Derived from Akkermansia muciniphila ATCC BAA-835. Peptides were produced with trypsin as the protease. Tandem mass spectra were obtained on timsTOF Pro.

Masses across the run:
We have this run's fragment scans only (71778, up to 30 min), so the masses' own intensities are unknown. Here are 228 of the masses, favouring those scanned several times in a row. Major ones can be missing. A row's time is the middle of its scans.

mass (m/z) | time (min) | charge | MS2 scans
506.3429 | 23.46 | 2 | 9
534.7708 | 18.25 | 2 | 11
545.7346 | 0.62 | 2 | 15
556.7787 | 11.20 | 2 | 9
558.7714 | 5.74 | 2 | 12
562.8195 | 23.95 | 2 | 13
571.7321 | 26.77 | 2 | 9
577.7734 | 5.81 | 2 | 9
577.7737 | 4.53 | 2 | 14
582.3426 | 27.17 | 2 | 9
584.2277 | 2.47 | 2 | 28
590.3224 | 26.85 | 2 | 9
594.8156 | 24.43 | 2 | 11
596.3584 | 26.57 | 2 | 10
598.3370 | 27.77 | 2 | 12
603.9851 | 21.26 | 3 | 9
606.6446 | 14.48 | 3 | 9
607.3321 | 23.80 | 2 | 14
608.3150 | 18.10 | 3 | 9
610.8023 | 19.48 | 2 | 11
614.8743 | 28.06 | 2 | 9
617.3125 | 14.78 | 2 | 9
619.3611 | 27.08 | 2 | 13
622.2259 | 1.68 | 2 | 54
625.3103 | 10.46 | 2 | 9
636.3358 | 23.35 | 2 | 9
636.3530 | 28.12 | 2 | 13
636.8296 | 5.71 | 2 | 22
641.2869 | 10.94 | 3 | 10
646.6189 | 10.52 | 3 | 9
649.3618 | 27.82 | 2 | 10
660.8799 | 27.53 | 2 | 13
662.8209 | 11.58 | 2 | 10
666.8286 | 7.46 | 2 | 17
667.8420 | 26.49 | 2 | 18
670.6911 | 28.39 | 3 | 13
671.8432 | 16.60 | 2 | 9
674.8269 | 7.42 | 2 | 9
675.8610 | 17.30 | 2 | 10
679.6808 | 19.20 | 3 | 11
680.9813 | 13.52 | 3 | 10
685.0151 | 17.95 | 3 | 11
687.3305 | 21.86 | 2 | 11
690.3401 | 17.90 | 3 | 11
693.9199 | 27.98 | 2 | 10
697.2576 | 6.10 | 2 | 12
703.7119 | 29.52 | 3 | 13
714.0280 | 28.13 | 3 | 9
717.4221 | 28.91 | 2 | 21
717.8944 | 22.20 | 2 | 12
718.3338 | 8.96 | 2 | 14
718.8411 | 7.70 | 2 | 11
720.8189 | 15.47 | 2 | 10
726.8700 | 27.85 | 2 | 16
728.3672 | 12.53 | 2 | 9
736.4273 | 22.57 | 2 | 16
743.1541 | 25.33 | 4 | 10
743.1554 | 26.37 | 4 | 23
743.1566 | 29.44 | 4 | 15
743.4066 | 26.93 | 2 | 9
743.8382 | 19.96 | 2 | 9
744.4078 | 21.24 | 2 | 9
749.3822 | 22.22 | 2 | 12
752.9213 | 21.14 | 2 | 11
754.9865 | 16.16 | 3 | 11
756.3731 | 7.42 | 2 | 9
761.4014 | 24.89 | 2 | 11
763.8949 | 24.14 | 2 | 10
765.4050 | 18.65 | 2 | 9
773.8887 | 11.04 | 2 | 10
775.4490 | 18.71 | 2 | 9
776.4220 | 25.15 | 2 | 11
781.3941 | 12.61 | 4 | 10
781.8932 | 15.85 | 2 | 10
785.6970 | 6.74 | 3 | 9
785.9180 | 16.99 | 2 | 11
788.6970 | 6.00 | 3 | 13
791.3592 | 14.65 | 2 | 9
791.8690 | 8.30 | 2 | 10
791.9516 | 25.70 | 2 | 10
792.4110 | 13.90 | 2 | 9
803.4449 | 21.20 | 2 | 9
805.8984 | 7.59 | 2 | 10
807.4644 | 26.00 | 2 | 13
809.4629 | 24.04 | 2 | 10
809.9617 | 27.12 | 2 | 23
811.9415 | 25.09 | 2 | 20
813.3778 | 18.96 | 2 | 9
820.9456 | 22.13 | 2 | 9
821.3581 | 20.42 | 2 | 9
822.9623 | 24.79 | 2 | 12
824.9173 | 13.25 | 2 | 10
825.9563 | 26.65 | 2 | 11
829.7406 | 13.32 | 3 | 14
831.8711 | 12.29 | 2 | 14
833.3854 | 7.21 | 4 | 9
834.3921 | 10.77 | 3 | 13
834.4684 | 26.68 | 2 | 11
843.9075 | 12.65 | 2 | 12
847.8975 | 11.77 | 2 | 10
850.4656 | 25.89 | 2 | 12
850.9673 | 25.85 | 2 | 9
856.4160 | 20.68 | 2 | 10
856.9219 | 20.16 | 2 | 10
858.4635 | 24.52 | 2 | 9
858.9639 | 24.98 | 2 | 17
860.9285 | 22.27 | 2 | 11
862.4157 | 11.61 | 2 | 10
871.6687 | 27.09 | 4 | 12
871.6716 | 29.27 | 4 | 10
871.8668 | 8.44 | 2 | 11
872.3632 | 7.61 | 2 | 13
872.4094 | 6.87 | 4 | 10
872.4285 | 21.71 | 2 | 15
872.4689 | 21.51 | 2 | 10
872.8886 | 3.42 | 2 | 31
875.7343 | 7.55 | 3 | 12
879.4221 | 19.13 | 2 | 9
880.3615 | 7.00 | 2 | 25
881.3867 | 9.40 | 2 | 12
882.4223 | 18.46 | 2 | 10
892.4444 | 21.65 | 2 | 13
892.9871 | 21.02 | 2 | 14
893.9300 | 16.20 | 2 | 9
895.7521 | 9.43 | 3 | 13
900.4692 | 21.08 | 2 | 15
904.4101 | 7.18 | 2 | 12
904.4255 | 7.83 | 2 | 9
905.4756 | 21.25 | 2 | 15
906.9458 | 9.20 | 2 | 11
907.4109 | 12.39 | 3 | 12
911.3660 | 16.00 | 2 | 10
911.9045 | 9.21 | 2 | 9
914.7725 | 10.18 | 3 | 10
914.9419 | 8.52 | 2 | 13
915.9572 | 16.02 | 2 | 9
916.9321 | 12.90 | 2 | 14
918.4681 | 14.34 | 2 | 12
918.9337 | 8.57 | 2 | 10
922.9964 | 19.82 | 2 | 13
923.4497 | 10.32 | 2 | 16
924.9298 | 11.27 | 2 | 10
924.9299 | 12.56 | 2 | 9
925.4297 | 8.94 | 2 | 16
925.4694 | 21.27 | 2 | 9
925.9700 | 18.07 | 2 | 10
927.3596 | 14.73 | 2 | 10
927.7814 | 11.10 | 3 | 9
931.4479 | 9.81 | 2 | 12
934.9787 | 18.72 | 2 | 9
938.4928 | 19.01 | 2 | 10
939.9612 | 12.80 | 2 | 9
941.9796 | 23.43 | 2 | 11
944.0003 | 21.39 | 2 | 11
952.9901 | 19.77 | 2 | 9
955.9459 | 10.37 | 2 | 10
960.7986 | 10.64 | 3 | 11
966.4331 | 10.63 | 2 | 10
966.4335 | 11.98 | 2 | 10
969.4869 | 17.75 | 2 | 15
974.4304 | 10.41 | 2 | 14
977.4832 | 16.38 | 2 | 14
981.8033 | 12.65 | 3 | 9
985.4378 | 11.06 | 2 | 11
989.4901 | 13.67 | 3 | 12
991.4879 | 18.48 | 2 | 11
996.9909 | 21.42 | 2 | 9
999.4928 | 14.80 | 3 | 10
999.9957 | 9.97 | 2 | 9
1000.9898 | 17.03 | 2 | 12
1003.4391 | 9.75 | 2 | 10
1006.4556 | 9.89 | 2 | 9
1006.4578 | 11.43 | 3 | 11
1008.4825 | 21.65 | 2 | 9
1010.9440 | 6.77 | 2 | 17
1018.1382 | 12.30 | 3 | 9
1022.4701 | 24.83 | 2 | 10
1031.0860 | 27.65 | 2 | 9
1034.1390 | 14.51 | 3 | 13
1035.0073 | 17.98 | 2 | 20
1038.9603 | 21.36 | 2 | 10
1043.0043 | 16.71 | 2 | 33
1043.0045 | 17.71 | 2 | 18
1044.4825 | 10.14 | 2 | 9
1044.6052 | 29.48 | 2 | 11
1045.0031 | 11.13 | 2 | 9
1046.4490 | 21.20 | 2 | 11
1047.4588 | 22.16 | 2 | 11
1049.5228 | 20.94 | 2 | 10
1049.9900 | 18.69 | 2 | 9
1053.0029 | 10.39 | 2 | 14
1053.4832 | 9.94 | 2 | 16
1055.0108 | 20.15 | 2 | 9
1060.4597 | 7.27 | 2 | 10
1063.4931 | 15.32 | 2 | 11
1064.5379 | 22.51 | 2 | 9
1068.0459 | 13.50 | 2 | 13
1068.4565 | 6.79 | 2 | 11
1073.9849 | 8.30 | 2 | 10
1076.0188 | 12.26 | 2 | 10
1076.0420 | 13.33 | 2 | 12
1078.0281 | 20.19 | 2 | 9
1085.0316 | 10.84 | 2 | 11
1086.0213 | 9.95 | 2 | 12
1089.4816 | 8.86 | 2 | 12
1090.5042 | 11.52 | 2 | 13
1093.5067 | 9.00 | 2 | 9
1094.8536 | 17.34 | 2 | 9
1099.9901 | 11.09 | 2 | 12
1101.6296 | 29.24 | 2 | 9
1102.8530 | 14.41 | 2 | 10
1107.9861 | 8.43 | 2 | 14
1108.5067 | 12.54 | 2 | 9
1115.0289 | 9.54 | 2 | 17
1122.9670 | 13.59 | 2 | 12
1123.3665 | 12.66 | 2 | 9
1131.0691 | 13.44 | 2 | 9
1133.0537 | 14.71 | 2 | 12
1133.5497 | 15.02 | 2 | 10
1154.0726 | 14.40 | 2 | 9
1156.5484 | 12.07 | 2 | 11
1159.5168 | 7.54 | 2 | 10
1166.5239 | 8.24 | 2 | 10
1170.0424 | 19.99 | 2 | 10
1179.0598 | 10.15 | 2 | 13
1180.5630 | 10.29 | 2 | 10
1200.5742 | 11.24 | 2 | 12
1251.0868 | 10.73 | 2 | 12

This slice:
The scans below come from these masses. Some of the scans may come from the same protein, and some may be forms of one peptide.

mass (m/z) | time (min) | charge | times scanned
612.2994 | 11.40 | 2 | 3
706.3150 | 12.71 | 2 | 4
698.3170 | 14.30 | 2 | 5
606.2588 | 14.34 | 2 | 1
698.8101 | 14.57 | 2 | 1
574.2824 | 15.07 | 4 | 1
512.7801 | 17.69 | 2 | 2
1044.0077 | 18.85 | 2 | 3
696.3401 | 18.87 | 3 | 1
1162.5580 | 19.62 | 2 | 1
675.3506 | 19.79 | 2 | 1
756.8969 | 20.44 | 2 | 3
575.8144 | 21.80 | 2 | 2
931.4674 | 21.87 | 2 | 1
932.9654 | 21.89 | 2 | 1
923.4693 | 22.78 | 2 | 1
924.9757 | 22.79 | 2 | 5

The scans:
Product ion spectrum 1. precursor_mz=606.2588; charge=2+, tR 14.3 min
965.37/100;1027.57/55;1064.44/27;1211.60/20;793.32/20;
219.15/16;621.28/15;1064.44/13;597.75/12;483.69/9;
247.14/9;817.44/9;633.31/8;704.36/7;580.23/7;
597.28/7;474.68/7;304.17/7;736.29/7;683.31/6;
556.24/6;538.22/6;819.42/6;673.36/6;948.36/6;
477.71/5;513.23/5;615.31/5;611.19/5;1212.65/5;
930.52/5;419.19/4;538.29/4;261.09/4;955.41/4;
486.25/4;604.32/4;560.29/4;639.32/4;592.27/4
Fragment annotation: y9 (965.37), y10 (1064.44), y7 (793.32), a2 (219.15), y5 (621.28), precursor-NH3++ (597.75), b2 (247.14), y9-NH3++ (474.68), b3 (304.17), y6 (736.29), y9-NH3 (948.36), b4 (419.19)
Ranked matches:
1. FVGDGDNNMSR | 99%
Protein: Ornithine carbamoyltransferase (arcB, B2UML6)

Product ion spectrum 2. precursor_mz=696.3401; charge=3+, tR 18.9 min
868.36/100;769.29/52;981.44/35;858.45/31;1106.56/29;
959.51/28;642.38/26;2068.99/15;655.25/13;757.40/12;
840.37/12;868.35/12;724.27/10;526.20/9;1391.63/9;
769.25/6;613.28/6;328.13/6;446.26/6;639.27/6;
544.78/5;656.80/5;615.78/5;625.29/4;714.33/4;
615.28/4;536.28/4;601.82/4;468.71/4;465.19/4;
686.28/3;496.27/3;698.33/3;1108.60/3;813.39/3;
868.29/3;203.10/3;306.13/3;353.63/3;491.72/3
Fragment annotation: b7 (868.36), b6 (769.29), b8 (981.44), y8 (858.45), y10 (1106.56), y9 (959.51), y6 (642.38), b5 (655.25), y7 (757.40), b4 (526.20), b5++ (328.13), y4 (446.26), y10-H2O++ (544.78), b11-H2O++ (656.80), b10++ 13C (615.78), b10++ (615.28), internal FTTD (465.19)
Ranked matches:
1. HLDC(+57.02)ENVIFTTDPVEAVK | 99%
Protein: Ornithine carbamoyltransferase (arcB, B2UML6)

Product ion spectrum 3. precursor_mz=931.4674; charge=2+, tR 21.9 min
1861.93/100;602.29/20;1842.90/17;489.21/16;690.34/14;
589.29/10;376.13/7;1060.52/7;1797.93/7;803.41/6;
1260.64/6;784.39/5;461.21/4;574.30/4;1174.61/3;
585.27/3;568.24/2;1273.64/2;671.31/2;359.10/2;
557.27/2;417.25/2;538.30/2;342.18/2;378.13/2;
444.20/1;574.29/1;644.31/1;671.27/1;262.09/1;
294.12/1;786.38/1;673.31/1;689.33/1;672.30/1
Fragment annotation: precursor (1861.93), b5 (602.29), b4 (489.21), y6 (690.34), y5 (589.29), b3 (376.13), y9 (1060.52), y7 (803.41), y11 (1260.64), b7-H2O (784.39), a5 (574.30), b5-NH3 (585.27), b11 (1273.64), b6-H2O (671.31), b3-NH3 (359.10), y3 (417.25), internal NNL (342.18), b2 (262.09), y6-NH3 (673.31), b6 (689.33), b6-NH3 (672.30)
Ranked matches:
1. M(+15.99)NNLLSIEQLTGDEIR | 99%
Protein: Ornithine carbamoyltransferase (arcB, B2UML6)

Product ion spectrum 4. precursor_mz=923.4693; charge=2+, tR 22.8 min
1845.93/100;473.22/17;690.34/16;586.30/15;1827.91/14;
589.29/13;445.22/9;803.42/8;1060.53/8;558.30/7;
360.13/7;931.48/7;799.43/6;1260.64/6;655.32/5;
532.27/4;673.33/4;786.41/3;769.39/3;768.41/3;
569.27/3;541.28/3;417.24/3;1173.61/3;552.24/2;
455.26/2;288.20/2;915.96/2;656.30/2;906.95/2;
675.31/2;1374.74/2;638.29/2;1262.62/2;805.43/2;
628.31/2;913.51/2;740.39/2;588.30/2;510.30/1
Compared with scan 3, the neutral mass is about 16.00 Da lighter. Shared peaks include scan 3's y3, y5, y6, y7, y9 and y11. Moved by the same mass: that scan's b3 to 360.13, b4 to 473.22, b5 to 586.30, b6 to 673.33.
Fragment annotation: precursor (1845.93), b4 (473.22), y6 (690.34), b5 (586.30), y5 (589.29), a4 (445.22), y7 (803.42), y9 (1060.53), a5 (558.30), b3 (360.13), y8 (931.48), y11 (1260.64), b6-H2O (655.32), y4 (532.27), b6 (673.33), b7 (786.41), b7-NH3 (769.39), b7-H2O (768.41), b5-NH3 (569.27), y3 (417.24), y10 (1173.61), internal NNLL (455.26), y2 (288.20), b6-NH3 (656.30)
Ranked matches:
1. MNNLLSIEQLTGDEIR | 99%
Protein: Ornithine carbamoyltransferase (arcB, B2UML6)

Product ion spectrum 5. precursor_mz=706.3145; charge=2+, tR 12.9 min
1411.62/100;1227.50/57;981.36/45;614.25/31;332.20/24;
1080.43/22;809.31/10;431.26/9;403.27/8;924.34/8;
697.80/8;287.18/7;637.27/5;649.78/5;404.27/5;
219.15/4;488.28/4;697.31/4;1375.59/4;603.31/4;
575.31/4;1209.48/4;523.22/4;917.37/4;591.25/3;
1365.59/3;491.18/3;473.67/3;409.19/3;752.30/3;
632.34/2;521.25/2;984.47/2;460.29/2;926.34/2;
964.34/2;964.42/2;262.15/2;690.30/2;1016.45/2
Fragment annotation: precursor (1411.62), y11 (1227.50), y9 (981.36), y11++ (614.25), b3 (332.20), y10 (1080.43), y7 (809.31), b4 (431.26), y8 (924.34), precursor-NH3++ (697.80), y5 (637.27), y12++ (649.78), b5 (488.28), precursor-H2O++ (697.31), b6 (603.31), a6 (575.31), y11-H2O (1209.48), y4 (523.22), y9-CH4SO (917.37), y9++ (491.18), y3 (409.19), y6 (752.30), a5 (460.29), y9-NH3 (964.34), y2 (262.15)
Ranked matches:
1. IAFVGDGDNNM(+15.99)SR | 99%
Protein: Ornithine carbamoyltransferase (arcB, B2UML6)

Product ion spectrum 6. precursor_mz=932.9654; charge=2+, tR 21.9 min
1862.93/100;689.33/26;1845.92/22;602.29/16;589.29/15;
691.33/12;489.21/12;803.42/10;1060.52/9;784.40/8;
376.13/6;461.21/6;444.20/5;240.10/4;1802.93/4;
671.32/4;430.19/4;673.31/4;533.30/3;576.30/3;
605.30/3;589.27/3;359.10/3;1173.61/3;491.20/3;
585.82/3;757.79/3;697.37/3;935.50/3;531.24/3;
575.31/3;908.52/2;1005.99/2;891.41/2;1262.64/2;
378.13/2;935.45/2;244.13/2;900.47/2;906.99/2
Fragment annotation: b6 (689.33), b5 (602.29), y5 (589.29), b4 (489.21), y7 (803.42), y9 (1060.52), b7-H2O (784.40), b3 (376.13), b6-H2O (671.32), y6-NH3 (673.31), b3-NH3 (359.10), y10 (1173.61)
Ranked matches:
1. M(+15.99)NNLLSIEQLTGDEIR with an M+3 precursor | 90%
Protein: Ornithine carbamoyltransferase (arcB, B2UML6)

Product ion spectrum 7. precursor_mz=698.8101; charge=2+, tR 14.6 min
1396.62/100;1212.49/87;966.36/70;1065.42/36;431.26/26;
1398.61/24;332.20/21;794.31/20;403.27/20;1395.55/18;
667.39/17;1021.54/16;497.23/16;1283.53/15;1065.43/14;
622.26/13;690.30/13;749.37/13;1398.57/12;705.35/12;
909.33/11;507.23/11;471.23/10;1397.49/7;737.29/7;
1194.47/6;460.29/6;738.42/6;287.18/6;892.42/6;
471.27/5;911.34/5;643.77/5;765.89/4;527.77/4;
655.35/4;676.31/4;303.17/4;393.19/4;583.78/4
Relative to scan 5, this peptide measures about 15.01 Da lighter. Shared peaks include scan 5's b3 and b4. Moved by the same mass: scan 5's y5 to 622.26, y6 to 737.29, y7 to 794.31, y8 to 909.33, y9 to 966.36.
Fragment annotation: precursor (1396.62), y11 (1212.49), y9 (966.36), b4 (431.26), b3 (332.20), y7 (794.31), a4 (403.27), y12 (1283.53), y10 (1065.43), y5 (622.26), precursor-NH3++ (690.30), y8 (909.33), y4 (507.23), y6 (737.29), y11-H2O (1194.47), y3 (393.19)
Ranked matches:
1. IAFVGDGDN(+0.98)NMSR | 90%
2. IAFVGDGDNN(+0.98)MSR | 10%
The site of the modification is ambiguous.
Protein: Ornithine carbamoyltransferase (arcB, B2UML6)

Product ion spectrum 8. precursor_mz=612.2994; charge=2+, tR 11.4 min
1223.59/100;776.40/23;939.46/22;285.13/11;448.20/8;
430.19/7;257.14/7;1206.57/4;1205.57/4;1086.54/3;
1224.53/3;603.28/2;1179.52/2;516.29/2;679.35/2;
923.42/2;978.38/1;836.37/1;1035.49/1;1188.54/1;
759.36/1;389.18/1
Fragment annotation: precursor (1223.59), y6 (776.40), y7 (939.46), b2 (285.13), b3 (448.20), b3-H2O (430.19), a2 (257.14), y8 (1086.54), y4 (516.29), y5 (679.35), b6 (836.37), internal PYQ (389.18)
Ranked matches:
1. HFYPYQVNR | 99%
Protein: Ornithine carbamoyltransferase (arcB, B2UML6)

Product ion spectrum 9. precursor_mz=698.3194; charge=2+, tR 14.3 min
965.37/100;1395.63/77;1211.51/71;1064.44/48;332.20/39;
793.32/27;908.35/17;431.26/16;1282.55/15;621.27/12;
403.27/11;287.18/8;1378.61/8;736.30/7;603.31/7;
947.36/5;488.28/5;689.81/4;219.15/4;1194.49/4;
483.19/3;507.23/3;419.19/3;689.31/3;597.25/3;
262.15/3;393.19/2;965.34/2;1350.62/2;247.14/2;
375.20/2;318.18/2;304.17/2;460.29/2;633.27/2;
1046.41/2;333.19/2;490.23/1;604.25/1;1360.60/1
Compared with scan 7, this peptide measures about 0.98 Da lighter. Shared peaks include scan 7's b3, b4, y3 and y4. Shifted by that mass: scan 7's y5 to 621.27, y6 to 736.30, y7 to 793.32, y8 to 908.35, y9 to 965.37.
Fragment annotation: y9 (965.37), precursor (1395.63), y11 (1211.51), y10 (1064.44), b3 (332.20), y7 (793.32), y8 (908.35), b4 (431.26), y12 (1282.55), y5 (621.27), a4 (403.27), y6 (736.30), b6 (603.31), y9-H2O (947.36), b5 (488.28), precursor-NH3++ (689.81), internal FV-CO (219.15), y11-NH3 (1194.49), y9++ (483.19), y4 (507.23), internal FVGD (419.19), precursor-H2O++ (689.31), y11-H2O++ (597.25), y2 (262.15), y3 (393.19), internal FV (247.14), internal AFVG (375.20), internal AFV (318.18), internal FVG (304.17), a5 (460.29), y12-NH3++ (633.27), y5-NH3 (604.25)
Ranked matches:
1. IAFVGDGDNNMSR | 99%
Protein: Ornithine carbamoyltransferase (arcB, B2UML6)

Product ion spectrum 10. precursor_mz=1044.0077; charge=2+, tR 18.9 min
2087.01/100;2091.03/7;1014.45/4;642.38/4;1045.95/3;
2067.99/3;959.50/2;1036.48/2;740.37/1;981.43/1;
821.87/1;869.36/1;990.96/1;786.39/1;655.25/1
Same neutral mass as scan 2, in a different charge state and at about the same time. Shared peaks include that scan's b5, b8, y6 and y9.
Fragment annotation: precursor (2087.01), y6 (642.38), y9 (959.50), b8 (981.43), b5 (655.25)
Ranked matches:
1. HLDC(+57.02)ENVIFTTDPVEAVK | 60%
2. something unlisted | 40%
Protein: Ornithine carbamoyltransferase (arcB, B2UML6), if the peptide is right

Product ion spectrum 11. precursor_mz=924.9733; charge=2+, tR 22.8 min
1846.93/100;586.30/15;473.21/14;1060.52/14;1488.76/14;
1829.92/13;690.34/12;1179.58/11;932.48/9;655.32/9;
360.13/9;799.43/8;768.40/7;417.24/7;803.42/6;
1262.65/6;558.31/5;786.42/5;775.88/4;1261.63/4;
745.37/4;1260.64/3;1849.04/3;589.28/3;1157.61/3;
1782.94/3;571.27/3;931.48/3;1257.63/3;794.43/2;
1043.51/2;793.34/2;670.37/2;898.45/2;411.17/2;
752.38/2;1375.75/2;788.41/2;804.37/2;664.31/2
Fragment annotation: b5 (586.30), b4 (473.21), y9 (1060.52), y6 (690.34), y8 13C (932.48), b6-H2O (655.32), b3 (360.13), b7-H2O (768.40), y3 (417.24), y7 (803.42), a5 (558.31), b7 (786.42), y11 13C (1261.63), y11 (1260.64), y5 (589.28), y8 (931.48), b11 (1257.63), b9 (1043.51)
Ranked matches:
1. MNNLLSIEQLTGDEIR with an M+3 precursor | 99%
Protein: Ornithine carbamoyltransferase (arcB, B2UML6)

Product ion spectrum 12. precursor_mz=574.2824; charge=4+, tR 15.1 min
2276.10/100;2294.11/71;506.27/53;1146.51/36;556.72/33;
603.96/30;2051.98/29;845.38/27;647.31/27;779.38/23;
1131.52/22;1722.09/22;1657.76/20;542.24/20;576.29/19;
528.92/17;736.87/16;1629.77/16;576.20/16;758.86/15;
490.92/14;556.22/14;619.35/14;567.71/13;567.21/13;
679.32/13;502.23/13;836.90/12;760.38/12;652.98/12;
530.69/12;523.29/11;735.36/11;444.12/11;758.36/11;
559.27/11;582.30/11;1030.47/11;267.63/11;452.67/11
Fragment annotation: precursor (2294.11), y4 (506.27), y16+++ (603.96), y18 (2051.98), y6 (779.38), b15-H2O (1657.76), b14++ 13C (758.86), y5 (619.35), y15++ (836.90), b18+++ (652.98), b14++ (758.36)
Ranked matches:
1. ELLEHAASGHSVFHC(+57.02)LPAYR | 90%
Protein: Ornithine carbamoyltransferase (arcB, B2UML6)

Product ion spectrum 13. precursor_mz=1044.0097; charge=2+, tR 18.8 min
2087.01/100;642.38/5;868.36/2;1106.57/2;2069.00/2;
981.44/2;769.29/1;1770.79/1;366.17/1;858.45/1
The same neutral mass as scan 2, at another charge and at about the same time. Shared peaks include scan 2's b6, b7, b8, y6, y8 and y10.
Fragment annotation: precursor (2087.01), y6 (642.38), b7 (868.36), y10 (1106.57), b8 (981.44), b6 (769.29), b15 (1770.79), b3 (366.17), y8 (858.45)
Ranked matches:
1. HLDC(+57.02)ENVIFTTDPVEAVK | 90%
Protein: Ornithine carbamoyltransferase (arcB, B2UML6)

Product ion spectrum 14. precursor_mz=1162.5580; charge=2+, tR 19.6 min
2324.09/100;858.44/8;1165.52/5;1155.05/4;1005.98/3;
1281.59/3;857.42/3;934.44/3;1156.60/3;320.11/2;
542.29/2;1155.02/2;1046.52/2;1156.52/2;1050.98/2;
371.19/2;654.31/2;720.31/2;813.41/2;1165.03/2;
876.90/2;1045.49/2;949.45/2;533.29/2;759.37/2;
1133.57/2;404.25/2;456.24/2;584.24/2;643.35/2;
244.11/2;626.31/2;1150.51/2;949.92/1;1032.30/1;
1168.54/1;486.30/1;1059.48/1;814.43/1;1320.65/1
Fragment annotation: precursor (2324.09), y12 (1281.59), b9 (857.42), y9 (934.44), b11 (1156.60), b6 (542.29), y5 (533.29), y4 (404.25), b7 (643.35), b7-NH3 (626.31), y11-H2O (1150.51), y11 (1168.54)
Ranked matches:
1. GASVINTDVWLSM(+15.99)GQESEGLSK | 90%
Protein: Ornithine carbamoyltransferase (arcB, B2UML6)

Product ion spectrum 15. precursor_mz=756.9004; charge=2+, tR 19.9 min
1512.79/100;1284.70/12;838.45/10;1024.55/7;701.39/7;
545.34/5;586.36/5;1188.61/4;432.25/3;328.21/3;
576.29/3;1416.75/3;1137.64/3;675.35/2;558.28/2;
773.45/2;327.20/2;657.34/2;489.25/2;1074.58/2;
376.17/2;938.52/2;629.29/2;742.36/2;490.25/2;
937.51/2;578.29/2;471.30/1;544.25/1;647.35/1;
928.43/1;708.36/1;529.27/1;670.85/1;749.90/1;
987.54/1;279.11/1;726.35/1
Fragment annotation: precursor (1512.79), y11 (1284.70), y7 (838.45), y9 (1024.55), y6 (701.39), y5 (586.36), b5 (576.29), y10 (1137.64), b6 (675.35), b5-H2O (558.28), b6-H2O (657.34), b4 (489.25), b3 (376.17), y8 (937.51), a6 (647.35), y12++ (708.36)
Ranked matches:
1. PMFLSVHDIQLGR | 99%
Protein: Ornithine carbamoyltransferase (arcB, B2UML6)

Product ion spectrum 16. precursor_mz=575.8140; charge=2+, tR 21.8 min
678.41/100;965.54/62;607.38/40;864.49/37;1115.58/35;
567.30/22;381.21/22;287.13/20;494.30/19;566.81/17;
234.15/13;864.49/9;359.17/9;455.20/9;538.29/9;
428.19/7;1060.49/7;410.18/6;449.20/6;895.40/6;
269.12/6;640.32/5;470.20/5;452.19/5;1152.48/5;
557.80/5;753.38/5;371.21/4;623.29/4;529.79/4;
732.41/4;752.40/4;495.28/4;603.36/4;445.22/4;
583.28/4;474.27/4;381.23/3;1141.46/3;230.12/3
Fragment annotation: y6 (678.41), y8 (965.54), y5 (607.38), precursor-NH3++ (567.30), y3 (381.21), b3 (287.13), y4 (494.30), precursor-H2O++ (566.81), y2 (234.15), y7 (864.49), internal TWA (359.17), b4-H2O (455.20), y9-H2O++ (538.29), b3-H2O (269.12), b7-NH3 (753.38), internal WAL (371.21), b7-H2O (752.40), y8-H2O++ (474.27)
Ranked matches:
1. GQTWALIFSK | 99%
Protein: Ornithine carbamoyltransferase (arcB, B2UML6)

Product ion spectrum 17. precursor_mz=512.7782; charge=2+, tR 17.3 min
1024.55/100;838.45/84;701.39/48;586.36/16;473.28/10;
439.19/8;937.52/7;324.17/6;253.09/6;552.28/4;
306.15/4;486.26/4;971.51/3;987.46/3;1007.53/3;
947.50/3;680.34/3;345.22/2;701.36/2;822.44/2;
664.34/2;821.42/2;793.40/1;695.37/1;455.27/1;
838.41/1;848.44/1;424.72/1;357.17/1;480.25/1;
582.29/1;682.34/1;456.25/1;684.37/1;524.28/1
Relative to scan 15, this peptide measures about 488.24 Da lighter. Shared peaks include scan 15's y5, y6, y7 and y8.
Fragment annotation: precursor (1024.55), y7 (838.45), y6 (701.39), y5 (586.36), y4 (473.28), b4 (439.19), y8 (937.52), b3 (324.17), internal HD (253.09), b5 (552.28), b3-H2O (306.15), b6 (680.34), y3 (345.22), y7-NH3 (821.42), y4-H2O (455.27), internal DIQ (357.17), y4-NH3 (456.25), y6-NH3 (684.37), a5 (524.28)
Ranked matches:
1. SVHDIQLGR | 99%
Protein: Ornithine carbamoyltransferase (arcB, B2UML6)

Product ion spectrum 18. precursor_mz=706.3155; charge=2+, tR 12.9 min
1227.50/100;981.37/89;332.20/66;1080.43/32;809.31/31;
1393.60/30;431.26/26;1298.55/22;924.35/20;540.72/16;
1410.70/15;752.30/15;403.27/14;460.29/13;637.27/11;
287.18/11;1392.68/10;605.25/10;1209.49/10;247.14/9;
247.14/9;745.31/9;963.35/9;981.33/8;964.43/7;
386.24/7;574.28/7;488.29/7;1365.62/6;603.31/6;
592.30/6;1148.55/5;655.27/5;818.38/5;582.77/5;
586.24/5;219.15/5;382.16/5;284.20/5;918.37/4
The same precursor as scan 5 and at about the same time. The peaks in common include that scan's b6, y5, y6, y7, y8, y9, y10 and y11.
Fragment annotation: y11 (1227.50), y9 (981.37), b3 (332.20), y10 (1080.43), y7 (809.31), b4 (431.26), y12 (1298.55), y8 (924.35), y10++ (540.72), y6 (752.30), a4 (403.27), a5 (460.29), y5 (637.27), y11-H2O++ (605.25), y11-H2O (1209.49), internal FV (247.14), y9-H2O (963.35), b5 (488.29), b6 (603.31), internal FV-CO (219.15)
Ranked matches:
1. IAFVGDGDNNM(+15.99)SR | 99%
Protein: Ornithine carbamoyltransferase (arcB, B2UML6)

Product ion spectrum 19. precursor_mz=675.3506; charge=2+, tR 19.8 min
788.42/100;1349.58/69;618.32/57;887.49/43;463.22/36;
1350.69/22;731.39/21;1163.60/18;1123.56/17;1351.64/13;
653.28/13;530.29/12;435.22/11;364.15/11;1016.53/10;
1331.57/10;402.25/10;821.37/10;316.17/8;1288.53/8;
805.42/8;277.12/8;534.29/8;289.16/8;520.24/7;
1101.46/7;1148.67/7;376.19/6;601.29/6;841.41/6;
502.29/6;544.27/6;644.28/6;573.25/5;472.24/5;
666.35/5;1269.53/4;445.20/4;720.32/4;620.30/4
Fragment annotation: y8 (788.42), y6 (618.32), y9 (887.49), b4 (463.22), y7 (731.39), y11 (1163.60), a4 (435.22), internal SFE (364.15), y10 (1016.53), y4 (402.25), b3-H2O (316.17), internal FE (277.12), y3 (289.16), b6-H2O (601.29), b5-H2O (544.27), precursor-H2O++ (666.35), b4-H2O (445.20)
Ranked matches:
1. VSFEVGISELGGR | 90%
Protein: Ornithine carbamoyltransferase (arcB, B2UML6)

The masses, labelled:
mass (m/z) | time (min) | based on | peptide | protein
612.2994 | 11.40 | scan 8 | HFYPYQVNR | arcB
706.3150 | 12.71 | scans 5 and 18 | IAFVGDGDNNM(+15.99)SR | arcB
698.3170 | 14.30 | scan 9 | IAFVGDGDNNMSR | arcB
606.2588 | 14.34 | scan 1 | FVGDGDNNMSR | arcB
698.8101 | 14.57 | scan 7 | IAFVGDGDN(+0.98)NMSR (site uncertain) | arcB
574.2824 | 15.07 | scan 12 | ELLEHAASGHSVFHC(+57.02)LPAYR | arcB
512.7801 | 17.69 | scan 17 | SVHDIQLGR | arcB
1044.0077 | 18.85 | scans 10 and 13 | HLDC(+57.02)ENVIFTTDPVEAVK | arcB
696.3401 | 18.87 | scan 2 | HLDC(+57.02)ENVIFTTDPVEAVK | arcB
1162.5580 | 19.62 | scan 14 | GASVINTDVWLSM(+15.99)GQESEGLSK | arcB
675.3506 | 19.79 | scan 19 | VSFEVGISELGGR | arcB
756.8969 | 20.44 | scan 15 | PMFLSVHDIQLGR | arcB
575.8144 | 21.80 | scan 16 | GQTWALIFSK | arcB
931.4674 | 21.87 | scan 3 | M(+15.99)NNLLSIEQLTGDEIR | arcB
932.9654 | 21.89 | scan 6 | M(+15.99)NNLLSIEQLTGDEIR with an M+3 precursor | arcB
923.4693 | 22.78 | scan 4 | MNNLLSIEQLTGDEIR | arcB
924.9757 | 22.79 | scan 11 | MNNLLSIEQLTGDEIR with an M+3 precursor | arcB

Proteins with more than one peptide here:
- Scans 1, 2, 3, 4, 5, 6, 7, 8, 9, 11, 12, 13, 14, 15, 16, 17, 18 and 19: 11 peptides of Ornithine carbamoyltransferase (arcB, B2UML6). These scans cover residues 1-16, 39-48, 55-80, 153-165, 195-234 and 237-265 of its 305 residues. Scan 10 may belong here too.